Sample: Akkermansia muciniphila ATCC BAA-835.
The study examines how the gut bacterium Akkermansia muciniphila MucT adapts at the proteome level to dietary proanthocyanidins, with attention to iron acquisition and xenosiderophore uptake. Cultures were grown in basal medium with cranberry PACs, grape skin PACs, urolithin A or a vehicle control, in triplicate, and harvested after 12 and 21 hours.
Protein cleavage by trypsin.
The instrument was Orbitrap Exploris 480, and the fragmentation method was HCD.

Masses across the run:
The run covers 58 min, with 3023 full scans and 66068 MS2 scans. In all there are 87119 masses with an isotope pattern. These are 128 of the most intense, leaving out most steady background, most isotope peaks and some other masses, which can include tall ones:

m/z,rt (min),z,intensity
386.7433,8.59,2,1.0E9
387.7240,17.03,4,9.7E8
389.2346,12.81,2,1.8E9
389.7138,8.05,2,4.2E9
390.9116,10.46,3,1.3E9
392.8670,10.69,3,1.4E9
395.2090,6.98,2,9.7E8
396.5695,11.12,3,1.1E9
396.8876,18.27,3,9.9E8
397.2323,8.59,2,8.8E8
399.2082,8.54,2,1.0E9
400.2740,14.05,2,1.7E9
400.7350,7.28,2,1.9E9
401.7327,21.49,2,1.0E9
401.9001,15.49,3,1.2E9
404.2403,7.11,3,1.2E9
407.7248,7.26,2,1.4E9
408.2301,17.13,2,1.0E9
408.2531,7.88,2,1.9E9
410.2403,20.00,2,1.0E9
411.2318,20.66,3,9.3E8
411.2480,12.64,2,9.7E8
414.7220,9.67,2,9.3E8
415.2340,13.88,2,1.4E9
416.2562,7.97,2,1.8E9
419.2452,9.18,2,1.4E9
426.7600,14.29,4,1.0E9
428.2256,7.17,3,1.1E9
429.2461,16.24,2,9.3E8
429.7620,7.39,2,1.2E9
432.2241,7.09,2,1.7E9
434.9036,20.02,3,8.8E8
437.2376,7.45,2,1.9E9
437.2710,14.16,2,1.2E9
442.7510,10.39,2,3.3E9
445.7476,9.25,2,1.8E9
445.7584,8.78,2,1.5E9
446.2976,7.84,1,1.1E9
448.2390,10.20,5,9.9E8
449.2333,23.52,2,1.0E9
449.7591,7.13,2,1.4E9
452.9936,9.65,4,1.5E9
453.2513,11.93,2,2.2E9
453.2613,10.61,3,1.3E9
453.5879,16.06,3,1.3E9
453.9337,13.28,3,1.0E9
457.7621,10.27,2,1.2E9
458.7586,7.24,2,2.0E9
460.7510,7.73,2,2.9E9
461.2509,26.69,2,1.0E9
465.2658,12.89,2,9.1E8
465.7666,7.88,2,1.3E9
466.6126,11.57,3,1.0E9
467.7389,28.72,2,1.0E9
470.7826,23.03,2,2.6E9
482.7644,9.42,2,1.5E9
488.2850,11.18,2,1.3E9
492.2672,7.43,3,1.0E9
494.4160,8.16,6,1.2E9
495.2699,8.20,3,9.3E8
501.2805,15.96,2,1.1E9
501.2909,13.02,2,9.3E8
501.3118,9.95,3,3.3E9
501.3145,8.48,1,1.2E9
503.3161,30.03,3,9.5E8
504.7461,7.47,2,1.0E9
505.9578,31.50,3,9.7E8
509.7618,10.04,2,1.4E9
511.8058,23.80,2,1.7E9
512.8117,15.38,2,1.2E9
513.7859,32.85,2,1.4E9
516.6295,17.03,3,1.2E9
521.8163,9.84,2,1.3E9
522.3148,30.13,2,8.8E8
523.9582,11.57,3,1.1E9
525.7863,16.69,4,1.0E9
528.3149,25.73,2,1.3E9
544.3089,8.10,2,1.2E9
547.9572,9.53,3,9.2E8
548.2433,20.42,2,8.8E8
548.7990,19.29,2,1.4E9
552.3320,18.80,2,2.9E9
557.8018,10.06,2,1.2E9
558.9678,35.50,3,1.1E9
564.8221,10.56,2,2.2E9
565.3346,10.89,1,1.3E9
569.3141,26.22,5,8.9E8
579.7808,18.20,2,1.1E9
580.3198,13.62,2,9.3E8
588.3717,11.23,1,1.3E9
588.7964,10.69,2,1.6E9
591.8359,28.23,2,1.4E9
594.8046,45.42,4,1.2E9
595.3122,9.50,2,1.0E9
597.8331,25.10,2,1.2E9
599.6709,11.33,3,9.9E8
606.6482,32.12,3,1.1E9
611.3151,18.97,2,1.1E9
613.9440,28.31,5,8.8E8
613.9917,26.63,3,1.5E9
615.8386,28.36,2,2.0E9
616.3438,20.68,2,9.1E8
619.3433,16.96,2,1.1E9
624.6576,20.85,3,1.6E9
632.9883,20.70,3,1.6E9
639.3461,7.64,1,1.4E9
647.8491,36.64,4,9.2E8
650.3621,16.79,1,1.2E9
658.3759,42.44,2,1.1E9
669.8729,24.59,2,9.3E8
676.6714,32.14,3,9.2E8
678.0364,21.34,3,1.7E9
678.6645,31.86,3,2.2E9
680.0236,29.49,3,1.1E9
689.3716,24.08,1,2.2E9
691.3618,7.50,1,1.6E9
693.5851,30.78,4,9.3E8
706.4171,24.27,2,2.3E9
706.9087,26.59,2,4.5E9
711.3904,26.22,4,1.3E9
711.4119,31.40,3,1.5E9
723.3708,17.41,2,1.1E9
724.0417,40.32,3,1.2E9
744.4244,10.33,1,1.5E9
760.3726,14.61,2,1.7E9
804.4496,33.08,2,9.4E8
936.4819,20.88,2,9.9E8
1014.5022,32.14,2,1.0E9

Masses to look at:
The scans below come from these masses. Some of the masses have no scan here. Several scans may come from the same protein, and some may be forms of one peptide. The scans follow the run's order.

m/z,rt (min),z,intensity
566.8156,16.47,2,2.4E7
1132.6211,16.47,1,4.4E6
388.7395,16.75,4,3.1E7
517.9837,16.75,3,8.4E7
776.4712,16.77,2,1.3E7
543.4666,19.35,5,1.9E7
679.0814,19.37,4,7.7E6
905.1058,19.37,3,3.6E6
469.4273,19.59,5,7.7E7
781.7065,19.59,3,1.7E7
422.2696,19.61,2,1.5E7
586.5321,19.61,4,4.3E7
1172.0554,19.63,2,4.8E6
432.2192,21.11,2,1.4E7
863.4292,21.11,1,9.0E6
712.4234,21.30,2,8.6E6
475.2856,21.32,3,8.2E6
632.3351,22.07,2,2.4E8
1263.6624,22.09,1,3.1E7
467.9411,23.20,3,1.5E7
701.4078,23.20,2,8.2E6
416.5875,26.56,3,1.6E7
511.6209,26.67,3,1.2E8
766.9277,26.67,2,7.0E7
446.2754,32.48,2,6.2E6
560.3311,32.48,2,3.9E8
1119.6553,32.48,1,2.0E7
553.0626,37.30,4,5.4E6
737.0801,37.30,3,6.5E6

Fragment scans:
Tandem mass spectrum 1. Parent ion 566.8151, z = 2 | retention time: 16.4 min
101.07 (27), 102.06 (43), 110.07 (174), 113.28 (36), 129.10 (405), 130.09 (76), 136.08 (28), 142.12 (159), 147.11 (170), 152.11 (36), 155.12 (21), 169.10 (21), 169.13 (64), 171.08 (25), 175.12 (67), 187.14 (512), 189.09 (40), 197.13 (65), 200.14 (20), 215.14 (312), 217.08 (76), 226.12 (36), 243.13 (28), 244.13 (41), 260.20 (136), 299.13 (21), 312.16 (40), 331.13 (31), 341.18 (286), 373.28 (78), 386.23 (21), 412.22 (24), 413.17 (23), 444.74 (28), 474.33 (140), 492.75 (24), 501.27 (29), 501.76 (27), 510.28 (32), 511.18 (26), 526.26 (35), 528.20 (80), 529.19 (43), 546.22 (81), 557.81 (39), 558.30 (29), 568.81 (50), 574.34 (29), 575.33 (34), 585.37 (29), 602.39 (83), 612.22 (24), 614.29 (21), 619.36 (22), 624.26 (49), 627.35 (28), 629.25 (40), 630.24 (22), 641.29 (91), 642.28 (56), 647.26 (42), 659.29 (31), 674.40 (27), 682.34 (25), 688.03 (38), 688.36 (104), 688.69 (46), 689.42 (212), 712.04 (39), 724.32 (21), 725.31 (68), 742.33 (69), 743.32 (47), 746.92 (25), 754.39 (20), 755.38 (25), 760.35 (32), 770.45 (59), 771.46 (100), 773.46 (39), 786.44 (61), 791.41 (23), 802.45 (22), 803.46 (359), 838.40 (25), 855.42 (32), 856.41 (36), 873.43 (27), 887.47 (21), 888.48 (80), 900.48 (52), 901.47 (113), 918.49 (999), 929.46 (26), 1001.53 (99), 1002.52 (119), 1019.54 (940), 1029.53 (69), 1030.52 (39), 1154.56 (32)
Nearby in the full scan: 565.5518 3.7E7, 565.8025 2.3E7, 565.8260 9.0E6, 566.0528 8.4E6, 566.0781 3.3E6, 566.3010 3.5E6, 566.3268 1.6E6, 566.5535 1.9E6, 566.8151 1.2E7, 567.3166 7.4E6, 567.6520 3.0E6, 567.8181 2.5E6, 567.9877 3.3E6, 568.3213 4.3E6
Interpreted peaks: y1 +K at 147.11, y2 +L at 260.20, y3 +I at 373.28, y4 +T at 474.33, y5 +Q at 602.39, y6 +S at 689.42, y7 +N at 803.46, y8 +D at 918.49, y9 +T at 1019.54, y9^2+ at 510.28, b2 +IT at 215.14, b7 at 760.35, b8 +I at 873.43, y1-H2O at 129.10, y1-NH3 at 130.09, y7-NH3 at 786.44, y8-H2O at 900.48, y8-NH3 at 901.47, y9-H2O at 1001.53, y9-NH3 at 1002.52, y9-H2O^2+ at 501.27, y9-NH3^2+ at 501.76, b2-H2O at 197.13, b3-H2O at 312.16, b6-H2O at 641.29, b6-NH3 at 642.28, b7-H2O at 742.33, b7-NH3 at 743.32, b8-H2O at 855.42, a2 at 187.14, p-H2O^2+ at 557.81, p-NH3^2+ at 558.30, internal TD-CO at 189.09, internal TD at 217.08, internal TDN at 331.13, imm Q at 101.07
Assignment: ITDNSQTILK, probability 98%

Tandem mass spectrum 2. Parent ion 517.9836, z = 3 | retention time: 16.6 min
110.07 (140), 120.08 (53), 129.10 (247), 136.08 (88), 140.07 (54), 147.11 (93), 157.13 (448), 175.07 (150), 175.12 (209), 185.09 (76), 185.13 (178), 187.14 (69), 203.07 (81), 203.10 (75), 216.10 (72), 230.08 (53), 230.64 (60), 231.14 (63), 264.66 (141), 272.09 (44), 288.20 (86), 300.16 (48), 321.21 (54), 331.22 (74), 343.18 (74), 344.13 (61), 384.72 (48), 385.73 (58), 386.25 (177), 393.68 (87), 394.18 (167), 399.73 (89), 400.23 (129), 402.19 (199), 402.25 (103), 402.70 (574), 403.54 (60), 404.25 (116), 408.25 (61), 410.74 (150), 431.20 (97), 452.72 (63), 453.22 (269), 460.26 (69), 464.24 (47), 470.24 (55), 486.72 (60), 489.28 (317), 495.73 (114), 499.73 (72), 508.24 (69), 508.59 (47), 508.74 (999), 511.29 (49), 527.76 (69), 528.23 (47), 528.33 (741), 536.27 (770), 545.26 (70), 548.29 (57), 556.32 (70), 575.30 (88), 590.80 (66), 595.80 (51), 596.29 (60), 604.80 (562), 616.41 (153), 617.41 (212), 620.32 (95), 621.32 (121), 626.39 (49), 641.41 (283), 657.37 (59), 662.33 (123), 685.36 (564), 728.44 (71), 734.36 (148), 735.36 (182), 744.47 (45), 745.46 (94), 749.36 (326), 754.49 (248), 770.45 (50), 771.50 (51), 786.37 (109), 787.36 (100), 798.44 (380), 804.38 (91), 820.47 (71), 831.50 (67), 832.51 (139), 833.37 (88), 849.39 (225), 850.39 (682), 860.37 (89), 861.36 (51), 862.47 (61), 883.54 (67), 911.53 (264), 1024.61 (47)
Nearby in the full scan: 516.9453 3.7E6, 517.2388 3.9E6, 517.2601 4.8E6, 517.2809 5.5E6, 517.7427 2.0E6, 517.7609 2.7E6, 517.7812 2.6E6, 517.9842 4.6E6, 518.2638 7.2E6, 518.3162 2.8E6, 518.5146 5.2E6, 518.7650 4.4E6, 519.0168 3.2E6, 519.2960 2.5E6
Interpreted peaks: y1 +K at 147.11, y4 +PQR at 528.33, y4^2+ at 264.66, y5 +L at 641.41, y5^2+ at 321.21, y6 +I at 754.49, b5 at 556.32, b6 +E at 685.36, b6^2+ at 343.18, b7 +I at 798.44, b7^2+ at 399.73, b8 +I at 911.53, b9 +L at 1024.61, y1-H2O at 129.10, y4-NH3 at 511.29, a6 at 657.37, a7 at 770.45, a8 at 883.54
Assignment: LRTGQEIILPQRK, probability 99%
Another precursor seems to contribute: ALDNMSGVAR/2 at m/z 517.26, with y1 at 175.12, b2 at 185.13, b3 at 300.16, y4 at 402.25, y5 at 489.28, y6 at 620.32, y7 at 734.36, y8 at 849.39

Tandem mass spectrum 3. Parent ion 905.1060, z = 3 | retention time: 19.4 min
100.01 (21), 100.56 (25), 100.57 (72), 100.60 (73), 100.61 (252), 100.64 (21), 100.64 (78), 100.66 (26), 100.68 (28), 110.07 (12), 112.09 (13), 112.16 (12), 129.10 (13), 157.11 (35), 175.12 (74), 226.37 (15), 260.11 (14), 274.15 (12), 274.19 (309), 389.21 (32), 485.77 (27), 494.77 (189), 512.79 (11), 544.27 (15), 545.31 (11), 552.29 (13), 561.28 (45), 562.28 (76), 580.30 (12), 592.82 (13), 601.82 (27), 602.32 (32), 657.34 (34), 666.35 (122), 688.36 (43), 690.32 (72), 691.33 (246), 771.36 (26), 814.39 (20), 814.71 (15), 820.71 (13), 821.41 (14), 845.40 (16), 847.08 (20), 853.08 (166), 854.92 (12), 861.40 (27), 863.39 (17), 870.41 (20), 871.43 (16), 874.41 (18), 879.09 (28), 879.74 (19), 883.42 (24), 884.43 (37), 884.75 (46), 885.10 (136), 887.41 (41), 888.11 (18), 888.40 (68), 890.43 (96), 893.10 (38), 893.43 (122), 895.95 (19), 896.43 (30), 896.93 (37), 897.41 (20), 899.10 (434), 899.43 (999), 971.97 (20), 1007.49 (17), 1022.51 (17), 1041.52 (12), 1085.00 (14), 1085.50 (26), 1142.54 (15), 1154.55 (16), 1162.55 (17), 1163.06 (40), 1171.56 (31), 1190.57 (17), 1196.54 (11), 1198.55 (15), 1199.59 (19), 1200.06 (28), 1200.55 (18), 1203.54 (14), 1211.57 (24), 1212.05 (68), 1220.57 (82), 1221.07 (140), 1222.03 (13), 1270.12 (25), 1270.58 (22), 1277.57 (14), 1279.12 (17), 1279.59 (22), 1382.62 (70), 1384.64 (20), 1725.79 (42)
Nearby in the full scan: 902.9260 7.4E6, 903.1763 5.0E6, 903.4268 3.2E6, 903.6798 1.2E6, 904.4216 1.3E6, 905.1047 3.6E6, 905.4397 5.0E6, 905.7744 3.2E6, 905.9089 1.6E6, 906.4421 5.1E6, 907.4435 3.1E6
Interpreted peaks: y1 +R at 175.12, y2 +V at 274.19, y3 +D at 389.21, y4 +R at 545.31, y7^2+ +WTR at 494.77, y8^2+ +D at 552.29, y9^2+ +V at 601.82, y10^2+ +E at 666.35, y15^2+ at 971.97, y20^2+ at 1279.12, y20^3+ at 853.08, b6 at 771.36, b7 +V at 870.41, b8 +H at 1007.49, b11 +PYD at 1382.62, b14 +EVD at 1725.79, b14^2+ at 863.39, b17^2+ +WTR at 1085.00, b18^2+ +R at 1163.06, b19^2+ +D at 1220.57, b20^2+ +V at 1270.12, y1-H2O at 157.11, y7-H2O^2+ at 485.77, y9-H2O^2+ at 592.82, y10-H2O^2+ at 657.34, y13-NH3^2+ at 845.40, y19-H2O^2+ at 1196.54, y20-NH3^2+ at 1270.58, b18-NH3^2+ at 1154.55, b19-H2O^2+ at 1211.57, b19-NH3^2+ at 1212.05, p-H2O^3+ at 899.10, p-NH3^3+ at 899.43, imm H at 110.07, imm R-NH3 at 112.09, y9^2+ 13C at 602.32, b17^2+ 13C at 1085.50, b19^2+ 13C at 1221.07
Assignment: RFSHNEVHPYDEVDWTRRDVR, probability 99%

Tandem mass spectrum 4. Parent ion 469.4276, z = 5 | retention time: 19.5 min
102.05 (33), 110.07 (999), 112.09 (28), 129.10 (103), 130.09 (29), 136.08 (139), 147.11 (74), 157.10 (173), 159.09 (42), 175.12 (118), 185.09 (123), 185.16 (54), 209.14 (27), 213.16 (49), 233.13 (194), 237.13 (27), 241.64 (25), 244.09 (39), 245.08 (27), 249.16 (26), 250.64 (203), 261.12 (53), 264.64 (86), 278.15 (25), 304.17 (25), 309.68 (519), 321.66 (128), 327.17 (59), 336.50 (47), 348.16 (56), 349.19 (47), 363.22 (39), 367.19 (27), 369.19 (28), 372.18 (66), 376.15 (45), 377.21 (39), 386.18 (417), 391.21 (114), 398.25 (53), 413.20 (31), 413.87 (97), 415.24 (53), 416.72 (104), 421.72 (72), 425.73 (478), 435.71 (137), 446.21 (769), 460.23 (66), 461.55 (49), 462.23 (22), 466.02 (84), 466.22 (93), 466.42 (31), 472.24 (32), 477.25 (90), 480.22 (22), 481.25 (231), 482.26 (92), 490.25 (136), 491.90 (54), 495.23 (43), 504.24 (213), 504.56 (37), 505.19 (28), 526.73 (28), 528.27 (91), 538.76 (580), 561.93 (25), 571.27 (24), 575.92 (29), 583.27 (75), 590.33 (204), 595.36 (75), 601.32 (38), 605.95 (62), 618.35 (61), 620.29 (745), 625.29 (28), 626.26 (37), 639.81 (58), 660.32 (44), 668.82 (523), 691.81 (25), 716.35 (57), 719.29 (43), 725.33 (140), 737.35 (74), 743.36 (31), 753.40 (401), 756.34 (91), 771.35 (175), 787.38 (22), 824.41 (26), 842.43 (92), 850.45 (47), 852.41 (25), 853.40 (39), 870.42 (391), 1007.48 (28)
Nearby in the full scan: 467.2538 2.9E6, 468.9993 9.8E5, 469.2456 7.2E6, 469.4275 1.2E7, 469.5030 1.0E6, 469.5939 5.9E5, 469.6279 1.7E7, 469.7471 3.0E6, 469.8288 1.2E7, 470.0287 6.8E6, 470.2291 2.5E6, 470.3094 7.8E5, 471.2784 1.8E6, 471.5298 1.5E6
Compared with scan 3, this peptide measures about 370.19 Da lighter. The peaks in common include that scan's b6, b7, b8 and y1. Moved by the same mass, divided by the ion's charge: that scan's y7^2+ to 309.68 (y4^2+ here), y8^2+ to 367.19 (y5^2+ here), y9^2+ to 416.72 (y6^2+ here), y10^2+ to 481.25 (y7^2+ here).
Interpreted peaks: y1 +R at 175.12, y4 +WTR at 618.35, y4^2+ at 309.68, y5^2+ +D at 367.19, y6^2+ +V at 416.72, y6^3+ at 278.15, y7^2+ +E at 481.25, y8^2+ +D at 538.76, y9^2+ +Y at 620.29, y10^2+ +P at 668.82, y10^3+ at 446.21, y11^2+ +H at 737.35, y11^3+ at 491.90, y14^3+ +NEV at 605.95, b2 +RF at 304.17, b3 +S at 391.21, b4 +H at 528.27, b4^2+ at 264.64, b5^2+ +N at 321.66, b6 +E at 771.35, b6^2+ at 386.18, b7 +V at 870.42, b7^2+ at 435.71, b8 +H at 1007.48, b8^2+ at 504.24, b8^3+ at 336.50, b11^2+ +PYD at 691.81, b11^3+ at 461.55, b12^2+ +E at 756.34, b12^3+ at 504.56, b14^3+ +VD at 575.92, y3-NH3 at 415.24, y4-NH3 at 601.32, y5-NH3 at 716.35, y7-H2O^2+ at 472.24, b5-NH3 at 625.29, b7-H2O at 852.41, b7-NH3 at 853.40, b8-H2O^2+ at 495.23, a3 at 363.22, a6 at 743.36, a7 at 842.43, p-NH3^5+ at 466.02, internal VH-CO at 209.14, internal PY-CO at 233.13, internal VH at 237.13, internal NE at 244.09, internal DE at 245.08, internal PY at 261.12, internal PYD at 376.15, internal HNEV at 480.22, internal PYDE at 505.19, internal PYDEVD at 719.29, imm E at 102.05, imm H at 110.07, imm R-NH3 at 112.09, imm Y at 136.08, imm W at 159.09, p-NH3^5+ 13C at 466.22, p-NH3^5+ 13C2 at 466.42
Assignment: RFSHNEVHPYDEVDWTRR, probability 99%
Another precursor seems to contribute: SPYLQAMK/2 at m/z 469.25, with y1 at 147.11, b2 at 185.09, b3 at 348.16, y4 at 477.25, y5 at 590.33, y6 at 753.40, y7 at 850.45

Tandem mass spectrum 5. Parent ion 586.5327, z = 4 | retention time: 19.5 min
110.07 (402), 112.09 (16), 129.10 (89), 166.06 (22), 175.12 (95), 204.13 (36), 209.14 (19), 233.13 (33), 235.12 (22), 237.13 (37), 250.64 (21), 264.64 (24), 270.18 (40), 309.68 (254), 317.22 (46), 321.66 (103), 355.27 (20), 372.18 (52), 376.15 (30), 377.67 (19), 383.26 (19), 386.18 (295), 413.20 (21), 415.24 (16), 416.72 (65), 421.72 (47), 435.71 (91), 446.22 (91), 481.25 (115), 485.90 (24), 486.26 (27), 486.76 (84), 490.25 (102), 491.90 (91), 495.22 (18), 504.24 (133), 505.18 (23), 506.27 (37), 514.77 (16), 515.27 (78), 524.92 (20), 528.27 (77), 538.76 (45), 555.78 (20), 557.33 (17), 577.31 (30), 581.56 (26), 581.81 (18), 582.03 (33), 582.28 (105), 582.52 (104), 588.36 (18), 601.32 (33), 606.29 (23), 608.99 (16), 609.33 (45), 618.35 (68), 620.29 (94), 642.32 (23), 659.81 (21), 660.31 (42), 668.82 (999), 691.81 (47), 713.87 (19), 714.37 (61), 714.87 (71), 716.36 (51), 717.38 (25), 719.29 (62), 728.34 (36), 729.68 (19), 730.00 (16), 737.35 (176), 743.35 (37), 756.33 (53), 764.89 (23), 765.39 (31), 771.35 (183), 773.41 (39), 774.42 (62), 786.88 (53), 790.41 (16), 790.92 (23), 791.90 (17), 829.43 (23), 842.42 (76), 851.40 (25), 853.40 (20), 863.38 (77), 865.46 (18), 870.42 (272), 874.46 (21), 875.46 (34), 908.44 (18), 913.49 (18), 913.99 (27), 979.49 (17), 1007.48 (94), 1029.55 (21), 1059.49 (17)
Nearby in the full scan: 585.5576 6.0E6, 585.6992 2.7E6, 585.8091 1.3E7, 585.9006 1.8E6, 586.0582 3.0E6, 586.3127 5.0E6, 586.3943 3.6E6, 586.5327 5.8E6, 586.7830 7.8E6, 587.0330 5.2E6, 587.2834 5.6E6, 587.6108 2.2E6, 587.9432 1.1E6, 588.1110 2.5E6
Same neutral mass as scan 4, in a different charge state and at about the same time. Recurring here: scan 4's y6^2+, y7^2+, y8^2+, y9^2+, y10^2+, y10^3+, y11^2+ and y11^3+.
Interpreted peaks: y1 +R at 175.12, y4 +WTR at 618.35, y4^2+ at 309.68, y6^2+ +VD at 416.72, y7^2+ +E at 481.25, y8^2+ +D at 538.76, y9^2+ +Y at 620.29, y10^2+ +P at 668.82, y10^3+ at 446.22, y11^2+ +H at 737.35, y11^3+ at 491.90, y12^2+ +V at 786.88, y12^3+ at 524.92, y13^2+ +E at 851.40, y17^3+ at 729.68, b4 at 528.27, b4^2+ at 264.64, b5^2+ +N at 321.66, b6 +E at 771.35, b6^2+ at 386.18, b7 +V at 870.42, b7^2+ at 435.71, b8 +H at 1007.48, b8^2+ at 504.24, b11^2+ +PYD at 691.81, b12^2+ +E at 756.33, b14^2+ +VD at 863.38, y3-NH3 at 415.24, y4-NH3 at 601.32, y8-NH3 at 1059.49, y10-H2O^2+ at 659.81, y10-NH3^2+ at 660.31, y11-H2O^2+ at 728.34, b6-NH3^2+ at 377.67, b7-NH3 at 853.40, a7 at 842.42, a8 at 979.49, p-H2O^4+ at 582.03, p-NH3^4+ at 582.28, internal VH-CO at 209.14, internal HP at 235.12, internal VH at 237.13, internal PYD at 376.15, internal PYDEVD at 719.29, imm H at 110.07, imm R-NH3 at 112.09, p-NH3^4+ 13C at 582.52
Assignment: RFSHNEVHPYDEVDWTRR, probability 99%

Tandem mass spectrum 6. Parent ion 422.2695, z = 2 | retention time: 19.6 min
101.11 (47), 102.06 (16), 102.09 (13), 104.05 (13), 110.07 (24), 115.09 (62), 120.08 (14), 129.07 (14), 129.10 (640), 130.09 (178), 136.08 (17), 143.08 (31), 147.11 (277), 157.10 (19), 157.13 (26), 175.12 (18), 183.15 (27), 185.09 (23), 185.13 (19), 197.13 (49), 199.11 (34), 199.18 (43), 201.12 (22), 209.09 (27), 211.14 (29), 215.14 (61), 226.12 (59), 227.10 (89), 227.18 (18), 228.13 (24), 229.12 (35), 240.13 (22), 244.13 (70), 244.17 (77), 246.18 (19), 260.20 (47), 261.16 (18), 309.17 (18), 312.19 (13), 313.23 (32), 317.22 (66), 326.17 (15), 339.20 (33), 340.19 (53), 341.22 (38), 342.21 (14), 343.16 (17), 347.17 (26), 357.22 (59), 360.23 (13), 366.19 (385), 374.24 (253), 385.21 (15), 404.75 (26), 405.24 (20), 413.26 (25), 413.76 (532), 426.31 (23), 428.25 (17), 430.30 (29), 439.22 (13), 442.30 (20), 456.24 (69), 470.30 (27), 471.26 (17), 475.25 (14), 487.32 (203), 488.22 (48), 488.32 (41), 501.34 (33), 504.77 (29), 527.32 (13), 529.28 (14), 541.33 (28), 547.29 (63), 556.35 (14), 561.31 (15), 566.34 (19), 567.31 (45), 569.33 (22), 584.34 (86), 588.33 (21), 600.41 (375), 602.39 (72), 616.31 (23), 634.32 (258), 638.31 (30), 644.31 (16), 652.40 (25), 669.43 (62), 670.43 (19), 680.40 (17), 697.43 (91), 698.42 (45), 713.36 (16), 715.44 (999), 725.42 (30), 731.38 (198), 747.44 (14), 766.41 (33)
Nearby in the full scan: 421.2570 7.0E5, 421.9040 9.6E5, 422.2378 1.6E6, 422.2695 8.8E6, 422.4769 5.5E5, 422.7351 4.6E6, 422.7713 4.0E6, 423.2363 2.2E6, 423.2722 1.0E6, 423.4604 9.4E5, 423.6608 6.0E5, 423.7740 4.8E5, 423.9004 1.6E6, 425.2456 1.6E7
Interpreted peaks: y1 +K at 147.11, y2 +L at 260.20, y3 +G at 317.22, y4 +G at 374.24, y5 +L at 487.32, y5^2+ at 244.17, y6 +L at 600.41, y7 +D at 715.44, b2 +KD at 244.13, b4 +LL at 470.30, b5 +G at 527.32, b6 +G at 584.34, b7 +L at 697.43, y1-H2O at 129.10, y1-NH3 at 130.09, b2-H2O at 226.12, b2-NH3 at 227.10, b3-H2O at 339.20, b3-NH3 at 340.19, b6-H2O at 566.34, b6-NH3 at 567.31, b7-NH3 at 680.40, a1 at 101.11, a4 at 442.30, a6 at 556.35, a7 at 669.43, p-H2O^2+ at 413.26, p-NH3^2+ at 413.76, internal LL-CO at 199.18, internal DL-CO at 201.12, internal LL at 227.18, internal LGG at 228.13, internal DL at 229.12, internal LLGG at 341.22
Assignment: KDLLGGLK, probability 99%

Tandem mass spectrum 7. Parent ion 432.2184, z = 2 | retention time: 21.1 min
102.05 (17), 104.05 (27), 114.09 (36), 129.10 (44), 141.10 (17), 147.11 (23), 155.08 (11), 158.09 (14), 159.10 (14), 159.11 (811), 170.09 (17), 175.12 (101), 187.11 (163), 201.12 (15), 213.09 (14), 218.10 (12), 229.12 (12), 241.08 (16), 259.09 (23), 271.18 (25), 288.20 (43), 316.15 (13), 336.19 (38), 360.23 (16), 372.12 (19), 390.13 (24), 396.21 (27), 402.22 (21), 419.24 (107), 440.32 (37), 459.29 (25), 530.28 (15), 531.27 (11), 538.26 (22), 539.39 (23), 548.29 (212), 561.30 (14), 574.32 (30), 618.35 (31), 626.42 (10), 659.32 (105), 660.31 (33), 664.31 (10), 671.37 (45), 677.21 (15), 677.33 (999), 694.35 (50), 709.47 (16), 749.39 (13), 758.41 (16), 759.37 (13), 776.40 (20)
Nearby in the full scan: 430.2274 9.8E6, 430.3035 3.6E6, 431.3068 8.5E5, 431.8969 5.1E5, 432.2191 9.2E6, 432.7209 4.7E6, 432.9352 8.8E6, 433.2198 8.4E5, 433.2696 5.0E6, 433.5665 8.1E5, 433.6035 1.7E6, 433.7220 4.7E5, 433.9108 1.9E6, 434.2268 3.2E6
Interpreted peaks: y1 +R at 175.12, y2 +L at 288.20, y3 +M at 419.24, y4 +E at 548.29, y5 +E at 677.33, y6 +V at 776.40, b2 +SV at 187.11, b3 +E at 316.15, y1-NH3 at 158.09, y2-NH3 at 271.18, y3-NH3 at 402.22, y4-H2O at 530.28, y5-H2O at 659.32, y6-NH3 at 759.37, a2 at 159.11, internal VE-CO at 201.12, internal VE at 229.12, internal EE-H2O at 241.08, internal EE at 259.09, internal EEM-H2O at 372.12, internal EEM at 390.13, imm E at 102.05, imm M at 104.05
Assignment: SVEEMLR, probability 99%
Another precursor seems to contribute: KLVVVSPDVGGVK/3 at m/z 432.93, with y1 at 147.11, y4 at 360.23, b4 at 440.32, y5 at 459.29, b5 at 539.39, y6 at 574.32, b6 at 626.42, y7 at 671.37, y8 at 758.41

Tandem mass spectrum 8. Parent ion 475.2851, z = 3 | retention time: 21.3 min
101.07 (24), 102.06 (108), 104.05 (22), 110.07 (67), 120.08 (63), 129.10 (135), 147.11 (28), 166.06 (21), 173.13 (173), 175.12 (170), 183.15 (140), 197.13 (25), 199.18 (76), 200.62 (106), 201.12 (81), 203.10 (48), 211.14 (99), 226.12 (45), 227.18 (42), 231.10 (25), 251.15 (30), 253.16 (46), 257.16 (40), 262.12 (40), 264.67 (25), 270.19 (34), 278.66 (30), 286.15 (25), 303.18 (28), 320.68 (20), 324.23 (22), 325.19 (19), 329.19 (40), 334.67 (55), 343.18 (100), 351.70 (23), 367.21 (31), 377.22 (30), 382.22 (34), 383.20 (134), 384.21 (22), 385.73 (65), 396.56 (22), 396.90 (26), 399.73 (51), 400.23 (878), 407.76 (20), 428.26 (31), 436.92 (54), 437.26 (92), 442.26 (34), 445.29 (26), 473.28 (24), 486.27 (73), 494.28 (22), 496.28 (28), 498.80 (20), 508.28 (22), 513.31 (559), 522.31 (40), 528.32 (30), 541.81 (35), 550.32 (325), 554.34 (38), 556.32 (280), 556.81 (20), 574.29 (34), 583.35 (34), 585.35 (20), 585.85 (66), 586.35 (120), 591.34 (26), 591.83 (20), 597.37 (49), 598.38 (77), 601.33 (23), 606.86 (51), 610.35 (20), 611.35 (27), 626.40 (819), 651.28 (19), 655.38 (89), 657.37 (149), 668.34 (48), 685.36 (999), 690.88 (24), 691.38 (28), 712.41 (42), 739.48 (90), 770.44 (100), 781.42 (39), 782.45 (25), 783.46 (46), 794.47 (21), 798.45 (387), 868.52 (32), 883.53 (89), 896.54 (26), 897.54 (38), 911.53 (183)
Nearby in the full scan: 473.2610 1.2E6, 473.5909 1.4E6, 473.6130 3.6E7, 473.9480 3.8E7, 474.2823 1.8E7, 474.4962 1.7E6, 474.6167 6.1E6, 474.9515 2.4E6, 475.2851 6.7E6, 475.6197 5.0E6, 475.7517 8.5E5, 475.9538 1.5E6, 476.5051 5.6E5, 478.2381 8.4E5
Relative to scan 2, this peptide measures about 128.10 Da lighter. Shared peaks include scan 2's b5, b6, b6^2+, b7, b7^2+ and b8. Moved by the same mass, divided by the ion's charge: scan 2's y4 to 400.23 (y3 here), y4^2+ to 200.62 (y3^2+ here), y5 to 513.31 (y4 here), y5^2+ to 257.16 (y4^2+ here), y6 to 626.40 (y5 here).
Interpreted peaks: y1 +R at 175.12, y2 +Q at 303.18, y3 +P at 400.23, y3^2+ at 200.62, y4 +L at 513.31, y4^2+ at 257.16, y5 +I at 626.40, y6 +I at 739.48, y7 +E at 868.52, y8^2+ +Q at 498.80, b2 +LR at 270.19, b4 +TG at 428.26, b5 +Q at 556.32, b5^2+ at 278.66, b6 +E at 685.36, b6^2+ at 343.18, b7 +I at 798.45, b7^2+ at 399.73, b8 +I at 911.53, y2-NH3 at 286.15, y3-H2O at 382.22, y3-NH3 at 383.20, y4-NH3 at 496.28, b2-NH3 at 253.16, b6-NH3 at 668.34, b6-NH3^2+ at 334.67, b7-NH3 at 781.42, a5 at 528.32, a6 at 657.37, a8 at 883.53, internal LP-CO at 183.15, internal II-CO at 199.18, internal LP at 211.14, internal PQ at 226.12, internal II at 227.18, internal ILP at 324.23, imm Q at 101.07, imm E at 102.06
Assignment: LRTGQEIILPQR, probability 99%

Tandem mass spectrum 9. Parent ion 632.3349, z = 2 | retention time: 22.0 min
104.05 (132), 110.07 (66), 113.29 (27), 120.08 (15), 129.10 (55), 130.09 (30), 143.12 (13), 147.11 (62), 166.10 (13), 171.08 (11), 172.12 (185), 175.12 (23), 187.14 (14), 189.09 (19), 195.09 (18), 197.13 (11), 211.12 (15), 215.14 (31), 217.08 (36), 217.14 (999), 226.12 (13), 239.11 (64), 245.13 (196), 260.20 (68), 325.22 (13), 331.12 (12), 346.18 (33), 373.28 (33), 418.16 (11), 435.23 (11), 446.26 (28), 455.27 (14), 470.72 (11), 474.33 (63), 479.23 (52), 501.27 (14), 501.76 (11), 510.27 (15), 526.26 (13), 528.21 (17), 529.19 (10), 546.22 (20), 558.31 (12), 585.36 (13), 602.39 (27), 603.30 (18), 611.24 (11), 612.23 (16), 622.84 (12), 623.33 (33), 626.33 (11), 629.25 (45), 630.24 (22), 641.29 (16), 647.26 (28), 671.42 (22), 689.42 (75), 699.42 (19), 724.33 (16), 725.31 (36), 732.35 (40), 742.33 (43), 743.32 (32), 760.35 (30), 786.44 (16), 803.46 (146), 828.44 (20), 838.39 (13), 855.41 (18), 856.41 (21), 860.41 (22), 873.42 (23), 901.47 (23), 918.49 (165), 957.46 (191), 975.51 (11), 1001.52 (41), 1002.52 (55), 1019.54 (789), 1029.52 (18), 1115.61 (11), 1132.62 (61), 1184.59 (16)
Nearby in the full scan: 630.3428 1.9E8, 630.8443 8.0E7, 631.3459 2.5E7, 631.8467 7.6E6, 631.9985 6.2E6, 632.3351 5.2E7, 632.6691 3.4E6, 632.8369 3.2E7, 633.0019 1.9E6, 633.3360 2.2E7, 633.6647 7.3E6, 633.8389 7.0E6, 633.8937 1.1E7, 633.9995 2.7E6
Relative to scan 1, the neutral mass is about 131.04 Da heavier. The peaks in common include scan 1's y3, y4, y5, y6, y7, y8, y9 and y9^2+. Moved by the same mass: that scan's b2 to 346.18 (b3 here).
Interpreted peaks: y1 +K at 147.11, y2 +L at 260.20, y3 +I at 373.28, y4 +T at 474.33, y5 +Q at 602.39, y6 +S at 689.42, y7 +N at 803.46, y8 +D at 918.49, y9 +T at 1019.54, y9^2+ at 510.27, y10 +I at 1132.62, b2 +MI at 245.13, b3 +T at 346.18, y1-H2O at 129.10, y1-NH3 at 130.09, y5-NH3 at 585.36, y7-NH3 at 786.44, y8-NH3 at 901.47, y9-H2O at 1001.52, y9-NH3 at 1002.52, y9-H2O^2+ at 501.27, y9-NH3^2+ at 501.76, y10-NH3^2+ at 558.31, a2 at 217.14, p-H2O^2+ at 623.33, internal IT-CO at 187.14, internal TD-CO at 189.09, internal IT-H2O at 197.13, internal IT at 215.14, internal TD at 217.08, internal TDN at 331.12, internal TDNS at 418.16, imm M at 104.05
Assignment: MITDNSQTILK, probability 99%

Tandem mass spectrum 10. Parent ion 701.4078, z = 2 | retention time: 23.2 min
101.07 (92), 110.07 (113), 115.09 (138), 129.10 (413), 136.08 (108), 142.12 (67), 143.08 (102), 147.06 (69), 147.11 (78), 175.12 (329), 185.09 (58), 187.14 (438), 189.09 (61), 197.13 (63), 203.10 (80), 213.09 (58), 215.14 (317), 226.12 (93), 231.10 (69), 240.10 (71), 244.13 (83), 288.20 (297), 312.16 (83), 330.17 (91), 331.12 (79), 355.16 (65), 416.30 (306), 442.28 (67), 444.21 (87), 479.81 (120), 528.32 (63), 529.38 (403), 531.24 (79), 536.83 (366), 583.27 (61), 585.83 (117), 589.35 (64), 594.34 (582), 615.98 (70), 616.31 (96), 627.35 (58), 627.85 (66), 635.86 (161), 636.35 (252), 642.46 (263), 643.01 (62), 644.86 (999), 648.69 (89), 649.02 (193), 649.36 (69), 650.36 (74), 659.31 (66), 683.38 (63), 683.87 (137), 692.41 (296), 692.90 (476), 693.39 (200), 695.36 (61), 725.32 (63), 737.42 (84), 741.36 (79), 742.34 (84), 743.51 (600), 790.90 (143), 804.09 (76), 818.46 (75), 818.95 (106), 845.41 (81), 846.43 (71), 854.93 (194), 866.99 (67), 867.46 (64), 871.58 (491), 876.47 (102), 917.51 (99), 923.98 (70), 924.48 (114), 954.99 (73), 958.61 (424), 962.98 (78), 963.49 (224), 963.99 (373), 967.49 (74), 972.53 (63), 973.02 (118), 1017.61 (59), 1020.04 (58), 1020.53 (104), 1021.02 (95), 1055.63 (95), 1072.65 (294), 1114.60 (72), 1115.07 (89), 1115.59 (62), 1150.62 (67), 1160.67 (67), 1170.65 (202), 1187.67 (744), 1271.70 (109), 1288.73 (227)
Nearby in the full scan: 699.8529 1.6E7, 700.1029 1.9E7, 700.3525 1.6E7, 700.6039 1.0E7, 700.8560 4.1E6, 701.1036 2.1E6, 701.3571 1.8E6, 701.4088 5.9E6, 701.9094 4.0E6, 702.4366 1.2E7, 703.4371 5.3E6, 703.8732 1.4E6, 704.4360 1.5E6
Relative to scan 1, the neutral mass is about 269.19 Da heavier. Shared peaks include that scan's b2. Moved by the same mass: scan 1's y1 to 416.30 (y3 here), y2 to 529.38 (y4 here), y3 to 642.46 (y5 here), y4 to 743.51 (y6 here), y5 to 871.58 (y7 here).
Interpreted peaks: y1 +R at 175.12, y2 +L at 288.20, y3 +K at 416.30, y4 +L at 529.38, y5 +I at 642.46, y6 +T at 743.51, y7 +Q at 871.58, y8 +S at 958.61, y8^2+ at 479.81, y9 +N at 1072.65, y9^2+ at 536.83, y10 +D at 1187.67, y10^2+ at 594.34, y11 +T at 1288.73, y11^2+ at 644.86, b2 +IT at 215.14, b3 +D at 330.17, b4 +N at 444.21, b5 +S at 531.24, b6 +Q at 659.31, b10 at 1114.60, y9-NH3 at 1055.63, y9-NH3^2+ at 528.32, y10-NH3 at 1170.65, y10-NH3^2+ at 585.83, y11-NH3 at 1271.70, y11-H2O^2+ at 635.86, y11-NH3^2+ at 636.35, b2-H2O at 197.13, b3-H2O at 312.16, b7-H2O at 742.34, a2 at 187.14, p-H2O^2+ at 692.41, p-NH3^2+ at 692.90, internal TDN at 331.12, imm Q at 101.07
Assignment: ITDNSQTILKLR, probability 99%

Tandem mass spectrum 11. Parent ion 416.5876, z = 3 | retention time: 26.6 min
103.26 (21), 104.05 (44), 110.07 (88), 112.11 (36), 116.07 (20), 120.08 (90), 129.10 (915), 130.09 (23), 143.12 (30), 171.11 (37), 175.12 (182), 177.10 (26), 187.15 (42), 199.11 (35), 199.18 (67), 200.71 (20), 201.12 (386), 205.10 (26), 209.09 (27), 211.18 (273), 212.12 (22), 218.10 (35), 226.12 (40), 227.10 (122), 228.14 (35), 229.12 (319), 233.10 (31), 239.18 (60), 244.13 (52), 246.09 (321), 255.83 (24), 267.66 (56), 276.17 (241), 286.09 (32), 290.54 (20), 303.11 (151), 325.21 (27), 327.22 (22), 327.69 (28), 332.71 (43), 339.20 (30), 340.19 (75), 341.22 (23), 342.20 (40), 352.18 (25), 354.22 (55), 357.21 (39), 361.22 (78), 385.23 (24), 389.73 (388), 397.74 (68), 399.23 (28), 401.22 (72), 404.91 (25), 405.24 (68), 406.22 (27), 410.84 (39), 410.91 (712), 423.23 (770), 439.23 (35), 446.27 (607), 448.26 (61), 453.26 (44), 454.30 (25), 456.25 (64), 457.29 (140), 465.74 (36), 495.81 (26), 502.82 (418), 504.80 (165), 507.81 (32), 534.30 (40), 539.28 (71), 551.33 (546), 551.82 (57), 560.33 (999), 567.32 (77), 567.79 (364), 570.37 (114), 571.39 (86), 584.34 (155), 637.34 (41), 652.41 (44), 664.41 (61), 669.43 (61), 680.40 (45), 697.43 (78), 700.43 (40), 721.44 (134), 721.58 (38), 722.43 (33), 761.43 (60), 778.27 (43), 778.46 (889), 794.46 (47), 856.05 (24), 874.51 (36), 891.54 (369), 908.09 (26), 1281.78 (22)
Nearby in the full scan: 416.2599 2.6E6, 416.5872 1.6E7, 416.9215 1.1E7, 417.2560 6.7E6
Relative to scan 6, this peptide measures about 404.22 Da heavier. Recurring here: scan 6's b2, b6 and b7. Moved by the same mass: that scan's y1 to 551.33 (y4 here), y2 to 664.41 (y5 here), y3 to 721.44 (y6 here), y4 to 778.46 (y7 here), y5 to 891.54 (y8 here).
Interpreted peaks: y1 +R at 175.12, y2 +T at 276.17, y3 +F at 423.23, y3^2+ at 212.12, y4 +K at 551.33, y5 +L at 664.41, y5^2+ at 332.71, y6 +G at 721.44, y6^2+ at 361.22, y7 +G at 778.46, y7^2+ at 389.73, y8 +L at 891.54, y8^2+ at 446.27, y9^2+ +L at 502.82, y10^2+ +D at 560.33, b2 +KD at 244.13, b3 +L at 357.21, b6 +LGG at 584.34, b7 +L at 697.43, y4-NH3 at 534.30, y4-NH3^2+ at 267.66, y7-NH3 at 761.43, y8-NH3 at 874.51, y10-NH3^2+ at 551.82, b2-H2O at 226.12, b2-NH3 at 227.10, b3-H2O at 339.20, b3-NH3 at 340.19, b6-NH3 at 567.32, b7-NH3 at 680.40, a7 at 669.43, p-NH3^3+ at 410.91, internal LG-CO at 143.12, internal LG at 171.11, internal DL-CO at 201.12, internal LGG at 228.14, internal DL at 229.12, internal DLL at 342.20, internal DLLG at 399.23, imm F at 120.08
Assignment: KDLLGGLKFTR, probability 99%

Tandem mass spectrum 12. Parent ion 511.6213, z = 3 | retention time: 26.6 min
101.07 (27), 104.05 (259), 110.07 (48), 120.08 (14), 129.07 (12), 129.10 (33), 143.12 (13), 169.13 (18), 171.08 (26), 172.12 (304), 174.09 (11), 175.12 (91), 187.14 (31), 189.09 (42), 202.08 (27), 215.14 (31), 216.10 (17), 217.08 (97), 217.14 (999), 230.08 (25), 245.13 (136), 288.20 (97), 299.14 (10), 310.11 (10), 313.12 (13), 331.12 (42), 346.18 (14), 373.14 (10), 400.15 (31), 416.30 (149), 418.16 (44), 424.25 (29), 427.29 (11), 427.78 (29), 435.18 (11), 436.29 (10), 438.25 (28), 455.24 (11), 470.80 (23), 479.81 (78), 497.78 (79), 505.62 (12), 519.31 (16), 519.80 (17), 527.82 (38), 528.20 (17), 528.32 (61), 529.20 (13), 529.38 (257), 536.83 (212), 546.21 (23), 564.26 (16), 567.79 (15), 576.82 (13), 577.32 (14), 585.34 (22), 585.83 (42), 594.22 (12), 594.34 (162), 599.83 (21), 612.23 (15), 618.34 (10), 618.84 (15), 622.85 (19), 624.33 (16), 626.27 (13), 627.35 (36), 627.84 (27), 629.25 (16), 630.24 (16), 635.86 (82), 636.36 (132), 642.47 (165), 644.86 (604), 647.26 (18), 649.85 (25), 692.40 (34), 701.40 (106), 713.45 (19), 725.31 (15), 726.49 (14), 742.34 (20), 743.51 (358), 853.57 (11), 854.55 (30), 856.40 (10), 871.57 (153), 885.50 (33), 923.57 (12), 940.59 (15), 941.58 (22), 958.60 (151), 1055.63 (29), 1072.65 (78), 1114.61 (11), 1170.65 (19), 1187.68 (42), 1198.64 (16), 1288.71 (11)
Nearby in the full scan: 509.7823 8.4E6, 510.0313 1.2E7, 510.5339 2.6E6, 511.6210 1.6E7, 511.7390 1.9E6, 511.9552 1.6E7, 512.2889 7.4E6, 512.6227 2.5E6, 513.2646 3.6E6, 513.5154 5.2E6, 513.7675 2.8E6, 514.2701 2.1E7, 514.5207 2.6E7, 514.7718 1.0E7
Against scan 10, the neutral mass is about 131.04 Da heavier. Shared peaks include that scan's y8, y8^2+, y9, y9^2+, y10, y10^2+, y11 and y11^2+. Moved by the same mass: that scan's b2 to 346.18 (b3 here).
Interpreted peaks: y1 +R at 175.12, y2 +L at 288.20, y3 +K at 416.30, y4 +L at 529.38, y5 +I at 642.47, y6 +T at 743.51, y7 +Q at 871.57, y7^2+ at 436.29, y8 +S at 958.60, y8^2+ at 479.81, y9 +N at 1072.65, y9^2+ at 536.83, y10 +D at 1187.68, y10^2+ at 594.34, y11 +T at 1288.71, y11^2+ at 644.86, y12^2+ +I at 701.40, b2 +MI at 245.13, b3 +T at 346.18, y6-NH3 at 726.49, y7-H2O at 853.57, y7-NH3 at 854.55, y7-H2O^2+ at 427.29, y7-NH3^2+ at 427.78, y8-H2O at 940.59, y8-NH3 at 941.58, y8-H2O^2+ at 470.80, y9-H2O^2+ at 527.82, y9-NH3^2+ at 528.32, y10-NH3 at 1170.65, y10-H2O^2+ at 585.34, y10-NH3^2+ at 585.83, y11-H2O^2+ at 635.86, y11-NH3^2+ at 636.36, y12-H2O^2+ at 692.40, a2 at 217.14, p-H2O^3+ at 505.62, internal NS-CO at 174.09, internal IT-CO at 187.14, internal TD-CO at 189.09, internal NS at 202.08, internal IT at 215.14, internal SQ at 216.10, internal TD at 217.08, internal DN at 230.08, internal TDN-H2O at 313.12, internal TDN at 331.12, internal TDNS at 418.16, imm Q at 101.07, imm M at 104.05
Assignment: MITDNSQTILKLR, probability 99%

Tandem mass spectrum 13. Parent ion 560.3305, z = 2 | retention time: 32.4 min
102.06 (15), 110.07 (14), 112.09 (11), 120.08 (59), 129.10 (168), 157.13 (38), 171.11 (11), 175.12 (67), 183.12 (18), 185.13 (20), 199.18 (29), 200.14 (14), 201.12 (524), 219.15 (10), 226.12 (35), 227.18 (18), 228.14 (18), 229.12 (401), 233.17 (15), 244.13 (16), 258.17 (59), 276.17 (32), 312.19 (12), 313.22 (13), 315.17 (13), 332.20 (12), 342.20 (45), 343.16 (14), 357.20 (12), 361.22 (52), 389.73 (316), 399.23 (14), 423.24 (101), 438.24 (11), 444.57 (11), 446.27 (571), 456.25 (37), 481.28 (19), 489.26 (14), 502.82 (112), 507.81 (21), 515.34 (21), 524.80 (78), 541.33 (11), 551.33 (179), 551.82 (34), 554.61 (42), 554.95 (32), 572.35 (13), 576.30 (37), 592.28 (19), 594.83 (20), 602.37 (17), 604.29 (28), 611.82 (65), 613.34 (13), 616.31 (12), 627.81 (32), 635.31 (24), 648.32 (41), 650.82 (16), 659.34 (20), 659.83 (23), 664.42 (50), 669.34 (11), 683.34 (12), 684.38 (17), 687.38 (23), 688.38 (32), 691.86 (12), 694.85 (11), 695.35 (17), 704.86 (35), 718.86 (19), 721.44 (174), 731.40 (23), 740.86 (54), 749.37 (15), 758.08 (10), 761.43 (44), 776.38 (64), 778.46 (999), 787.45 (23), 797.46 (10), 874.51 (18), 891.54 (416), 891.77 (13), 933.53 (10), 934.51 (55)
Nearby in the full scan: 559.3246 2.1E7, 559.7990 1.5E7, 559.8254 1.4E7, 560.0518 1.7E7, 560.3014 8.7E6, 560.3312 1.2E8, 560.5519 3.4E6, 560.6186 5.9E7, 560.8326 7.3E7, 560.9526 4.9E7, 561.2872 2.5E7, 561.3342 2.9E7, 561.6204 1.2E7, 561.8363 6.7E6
Relative to scan 11, this peptide measures about 128.09 Da lighter. Recurring here: scan 11's y5, y6, y6^2+, y7, y7^2+, y8, y8^2+ and y9^2+. Moved by the same mass: scan 11's b3 to 229.12 (b2 here), b6 to 456.25 (b5 here).
Interpreted peaks: y1 +R at 175.12, y2 +T at 276.17, y3 +F at 423.24, y4 +K at 551.33, y5 +L at 664.42, y6 +G at 721.44, y6^2+ at 361.22, y7 +G at 778.46, y7^2+ at 389.73, y8 +L at 891.54, y8^2+ at 446.27, y9^2+ +L at 502.82, b2 +DL at 229.12, b3 +L at 342.20, b4 +G at 399.23, b5 +G at 456.25, y7-NH3 at 761.43, y8-NH3 at 874.51, b5-H2O at 438.24, a2 at 201.12, internal LG at 171.11, internal LL-CO at 199.18, internal LL at 227.18, internal LGG at 228.14, imm R-NH3 at 112.09, imm F at 120.08
Assignment: DLLGGLKFTR, probability 99%

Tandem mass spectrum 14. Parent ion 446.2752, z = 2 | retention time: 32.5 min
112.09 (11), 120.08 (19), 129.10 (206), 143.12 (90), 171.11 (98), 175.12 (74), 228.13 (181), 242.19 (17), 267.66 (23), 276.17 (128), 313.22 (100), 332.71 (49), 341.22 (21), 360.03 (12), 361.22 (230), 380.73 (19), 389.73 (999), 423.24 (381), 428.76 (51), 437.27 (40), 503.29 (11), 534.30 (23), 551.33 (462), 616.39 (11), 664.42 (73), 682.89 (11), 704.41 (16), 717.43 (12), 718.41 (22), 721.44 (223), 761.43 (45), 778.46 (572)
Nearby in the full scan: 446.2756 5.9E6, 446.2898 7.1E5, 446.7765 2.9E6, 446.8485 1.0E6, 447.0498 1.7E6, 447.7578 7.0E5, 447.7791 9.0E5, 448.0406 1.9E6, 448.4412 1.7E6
Relative to scan 13, this peptide measures about 228.11 Da lighter. The two peak together, so the shorter may have broken off the longer in the ion source. Recurring here: scan 13's y2, y3, y4, y5, y6, y6^2+, y7 and y7^2+. Shifted by that mass: that scan's b4 to 171.11 (b2 here), b5 to 228.13 (b3 here).
Interpreted peaks: y1 +R at 175.12, y2 +T at 276.17, y3 +F at 423.24, y4 +K at 551.33, y5 +L at 664.42, y5^2+ at 332.71, y6 +G at 721.44, y6^2+ at 361.22, y7 +G at 778.46, y7^2+ at 389.73, b2 +LG at 171.11, b3 +G at 228.13, b4 +L at 341.22, b6 +KF at 616.39, b7 +T at 717.43, y4-NH3 at 534.30, y4-NH3^2+ at 267.66, y6-NH3 at 704.41, y7-NH3 at 761.43, y7-H2O^2+ at 380.73, a2 at 143.12, a4 at 313.22, p-H2O^2+ at 437.27, internal LK at 242.19, imm R-NH3 at 112.09, imm F at 120.08
Assignment: LGGLKFTR, probability 99%

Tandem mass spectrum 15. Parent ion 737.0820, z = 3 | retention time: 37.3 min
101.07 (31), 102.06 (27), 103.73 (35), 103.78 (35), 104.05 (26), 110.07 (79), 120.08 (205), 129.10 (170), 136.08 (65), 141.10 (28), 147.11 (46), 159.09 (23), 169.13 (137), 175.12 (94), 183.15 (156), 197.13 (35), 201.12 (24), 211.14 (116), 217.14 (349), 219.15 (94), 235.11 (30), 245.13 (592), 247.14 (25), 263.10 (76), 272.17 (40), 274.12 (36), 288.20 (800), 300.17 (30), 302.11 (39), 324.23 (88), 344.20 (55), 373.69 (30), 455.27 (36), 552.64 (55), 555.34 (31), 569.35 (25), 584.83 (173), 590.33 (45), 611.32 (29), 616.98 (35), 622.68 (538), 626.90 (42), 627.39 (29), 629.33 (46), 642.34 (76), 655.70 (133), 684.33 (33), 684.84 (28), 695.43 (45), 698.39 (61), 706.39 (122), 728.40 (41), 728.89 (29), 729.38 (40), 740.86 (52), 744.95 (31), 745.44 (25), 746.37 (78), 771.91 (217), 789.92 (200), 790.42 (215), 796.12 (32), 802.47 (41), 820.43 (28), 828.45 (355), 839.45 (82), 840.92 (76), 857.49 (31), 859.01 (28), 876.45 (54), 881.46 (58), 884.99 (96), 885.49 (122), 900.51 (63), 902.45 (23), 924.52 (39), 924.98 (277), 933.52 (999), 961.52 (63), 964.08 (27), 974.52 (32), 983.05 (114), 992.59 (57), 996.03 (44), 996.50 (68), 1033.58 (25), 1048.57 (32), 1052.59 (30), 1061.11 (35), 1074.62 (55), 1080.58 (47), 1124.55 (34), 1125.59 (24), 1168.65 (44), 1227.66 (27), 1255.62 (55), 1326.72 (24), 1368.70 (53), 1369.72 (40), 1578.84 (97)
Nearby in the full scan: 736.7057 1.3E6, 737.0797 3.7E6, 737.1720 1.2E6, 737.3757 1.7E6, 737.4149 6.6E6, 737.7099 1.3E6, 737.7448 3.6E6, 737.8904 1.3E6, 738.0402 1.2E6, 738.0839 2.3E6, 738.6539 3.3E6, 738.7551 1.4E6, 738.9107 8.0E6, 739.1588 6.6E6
Interpreted peaks: y1 +R at 175.12, y2 +L at 288.20, y5 +PED at 629.33, y10 at 1168.65, y10^2+ at 584.83, y11^2+ +D at 642.34, y12^2+ +K at 706.39, y13^2+ +M at 771.91, y14^2+ +L at 828.45, y15^2+ +I at 884.99, y16^2+ +P at 933.52, y16^3+ at 622.68, y17^2+ +V at 983.05, y17^3+ at 655.70, y18^2+ +M at 1048.57, b2 +LM at 245.13, b3 +V at 344.20, b17^2+ at 961.52, y5-H2O at 611.32, b8-NH3^2+ at 455.27, a2 at 217.14, internal VP-CO at 169.13, internal PI-CO at 183.15, internal VP at 197.13, internal PI at 211.14, internal PIL at 324.23, internal PILMKD at 698.39, imm E at 102.06, imm M at 104.05, y15^2+ 13C at 885.49
Assignment: LMVPILMKDGLNVRPEDLR, probability 99%

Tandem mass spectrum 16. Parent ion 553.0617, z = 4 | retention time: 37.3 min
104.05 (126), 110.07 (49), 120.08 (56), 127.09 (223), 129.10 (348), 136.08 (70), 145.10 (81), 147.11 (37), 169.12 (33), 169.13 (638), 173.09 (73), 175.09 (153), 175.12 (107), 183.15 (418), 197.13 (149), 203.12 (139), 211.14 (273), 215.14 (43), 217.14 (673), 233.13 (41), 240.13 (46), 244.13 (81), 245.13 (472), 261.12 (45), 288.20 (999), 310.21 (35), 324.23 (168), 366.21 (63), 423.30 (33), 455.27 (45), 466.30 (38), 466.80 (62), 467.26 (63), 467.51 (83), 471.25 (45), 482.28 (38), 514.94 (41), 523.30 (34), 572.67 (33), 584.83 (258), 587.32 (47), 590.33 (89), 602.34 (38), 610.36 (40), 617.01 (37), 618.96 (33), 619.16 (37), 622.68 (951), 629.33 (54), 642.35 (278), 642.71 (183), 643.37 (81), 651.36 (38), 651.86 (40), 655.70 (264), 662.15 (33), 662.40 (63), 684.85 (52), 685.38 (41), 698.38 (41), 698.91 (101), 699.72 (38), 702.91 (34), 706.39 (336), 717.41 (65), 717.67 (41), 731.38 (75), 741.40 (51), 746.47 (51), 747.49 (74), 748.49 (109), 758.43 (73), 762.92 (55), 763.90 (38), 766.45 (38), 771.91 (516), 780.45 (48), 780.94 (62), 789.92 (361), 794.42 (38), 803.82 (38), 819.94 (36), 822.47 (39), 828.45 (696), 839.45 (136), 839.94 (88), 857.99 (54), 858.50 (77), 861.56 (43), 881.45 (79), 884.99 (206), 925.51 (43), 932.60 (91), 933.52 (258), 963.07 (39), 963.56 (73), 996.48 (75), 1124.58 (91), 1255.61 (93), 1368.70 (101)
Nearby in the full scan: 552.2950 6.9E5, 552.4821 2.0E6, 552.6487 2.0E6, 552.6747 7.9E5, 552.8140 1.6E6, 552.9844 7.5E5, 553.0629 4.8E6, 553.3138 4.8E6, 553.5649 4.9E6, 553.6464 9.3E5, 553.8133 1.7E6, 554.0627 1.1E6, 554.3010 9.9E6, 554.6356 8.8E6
Same neutral mass as scan 15, in a different charge state and at about the same time. Shared peaks include that scan's y10^2+, y12^2+, y13^2+, y14^2+, y15^2+, y16^2+, y16^3+ and y17^3+.
Interpreted peaks: y1 +R at 175.12, y2 +L at 288.20, y5 +PED at 629.33, y10^2+ at 584.83, y12^2+ +KD at 706.39, y13^2+ +M at 771.91, y13^3+ at 514.94, y14^2+ +L at 828.45, y15^2+ +I at 884.99, y15^3+ at 590.33, y16^2+ +P at 933.52, y16^3+ at 622.68, y16^4+ at 467.26, y17^3+ +V at 655.70, b2 +LM at 245.13, y14-NH3^2+ at 819.94, b7-H2O at 780.45, b8-NH3^2+ at 455.27, a2 at 217.14, internal VP-CO at 169.13, internal PI-CO at 183.15, internal VP at 197.13, internal PI at 211.14, internal KD at 244.13, internal VPI at 310.21, internal PIL at 324.23, internal VPIL at 423.30, imm M at 104.05, y16^4+ 13C at 467.51
Assignment: LMVPILMKDGLNVRPEDLR, probability 99%

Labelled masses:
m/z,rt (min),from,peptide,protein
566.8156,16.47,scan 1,ITDNSQTILK,Vitamin B12-dependent ribonucleotide reductase (B2UNR7)
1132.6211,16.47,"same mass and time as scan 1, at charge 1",ITDNSQTILK,Vitamin B12-dependent ribonucleotide reductase (B2UNR7)
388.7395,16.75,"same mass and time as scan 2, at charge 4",LRTGQEIILPQRK,Vitamin B12-dependent ribonucleotide reductase (B2UNR7)
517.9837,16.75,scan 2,LRTGQEIILPQRK,Vitamin B12-dependent ribonucleotide reductase (B2UNR7)
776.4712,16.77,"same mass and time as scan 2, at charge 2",LRTGQEIILPQRK,Vitamin B12-dependent ribonucleotide reductase (B2UNR7)
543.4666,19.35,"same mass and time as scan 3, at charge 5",RFSHNEVHPYDEVDWTRRDVR,Vitamin B12-dependent ribonucleotide reductase (B2UNR7)
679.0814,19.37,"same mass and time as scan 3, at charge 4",RFSHNEVHPYDEVDWTRRDVR,Vitamin B12-dependent ribonucleotide reductase (B2UNR7)
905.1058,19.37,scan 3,RFSHNEVHPYDEVDWTRRDVR,Vitamin B12-dependent ribonucleotide reductase (B2UNR7)
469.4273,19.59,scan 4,RFSHNEVHPYDEVDWTRR,Vitamin B12-dependent ribonucleotide reductase (B2UNR7)
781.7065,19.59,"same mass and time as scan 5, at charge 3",RFSHNEVHPYDEVDWTRR,Vitamin B12-dependent ribonucleotide reductase (B2UNR7)
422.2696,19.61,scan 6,KDLLGGLK,Vitamin B12-dependent ribonucleotide reductase (B2UNR7)
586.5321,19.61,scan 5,RFSHNEVHPYDEVDWTRR,Vitamin B12-dependent ribonucleotide reductase (B2UNR7)
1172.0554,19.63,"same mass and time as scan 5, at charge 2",RFSHNEVHPYDEVDWTRR,Vitamin B12-dependent ribonucleotide reductase (B2UNR7)
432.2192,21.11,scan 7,SVEEMLR,Uncharacterized protein (B2UMP9)
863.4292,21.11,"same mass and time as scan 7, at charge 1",SVEEMLR,Uncharacterized protein (B2UMP9)
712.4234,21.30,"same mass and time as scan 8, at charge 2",LRTGQEIILPQR,Vitamin B12-dependent ribonucleotide reductase (B2UNR7)
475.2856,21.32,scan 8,LRTGQEIILPQR,Vitamin B12-dependent ribonucleotide reductase (B2UNR7)
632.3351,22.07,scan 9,MITDNSQTILK,Vitamin B12-dependent ribonucleotide reductase (B2UNR7)
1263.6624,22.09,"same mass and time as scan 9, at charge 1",MITDNSQTILK,Vitamin B12-dependent ribonucleotide reductase (B2UNR7)
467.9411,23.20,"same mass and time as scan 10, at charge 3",ITDNSQTILKLR,Vitamin B12-dependent ribonucleotide reductase (B2UNR7)
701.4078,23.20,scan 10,ITDNSQTILKLR,Vitamin B12-dependent ribonucleotide reductase (B2UNR7)
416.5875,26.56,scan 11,KDLLGGLKFTR,Vitamin B12-dependent ribonucleotide reductase (B2UNR7)
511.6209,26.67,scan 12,MITDNSQTILKLR,Vitamin B12-dependent ribonucleotide reductase (B2UNR7)
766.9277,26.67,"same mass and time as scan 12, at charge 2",MITDNSQTILKLR,Vitamin B12-dependent ribonucleotide reductase (B2UNR7)
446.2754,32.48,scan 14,LGGLKFTR,Vitamin B12-dependent ribonucleotide reductase (B2UNR7)
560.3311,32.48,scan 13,DLLGGLKFTR,Vitamin B12-dependent ribonucleotide reductase (B2UNR7)
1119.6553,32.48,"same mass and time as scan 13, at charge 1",DLLGGLKFTR,Vitamin B12-dependent ribonucleotide reductase (B2UNR7)
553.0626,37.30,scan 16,LMVPILMKDGLNVRPEDLR,Uncharacterized protein (B2UMP9)
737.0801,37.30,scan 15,LMVPILMKDGLNVRPEDLR,Uncharacterized protein (B2UMP9)

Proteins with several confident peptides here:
- Scans 1, 2, 3, 4, 5, 6, 8, 9, 10, 11, 12, 13 and 14: 12 peptides of Vitamin B12-dependent ribonucleotide reductase (Amuc_1970, B2UNR7). These scans cover residues 1-55 of its 1180 residues.
- Scans 7, 15 and 16: 2 peptides of Uncharacterized protein (Amuc_1787, B2UMP9). These scans cover residues 94-100 and 259-277 of its 403 residues.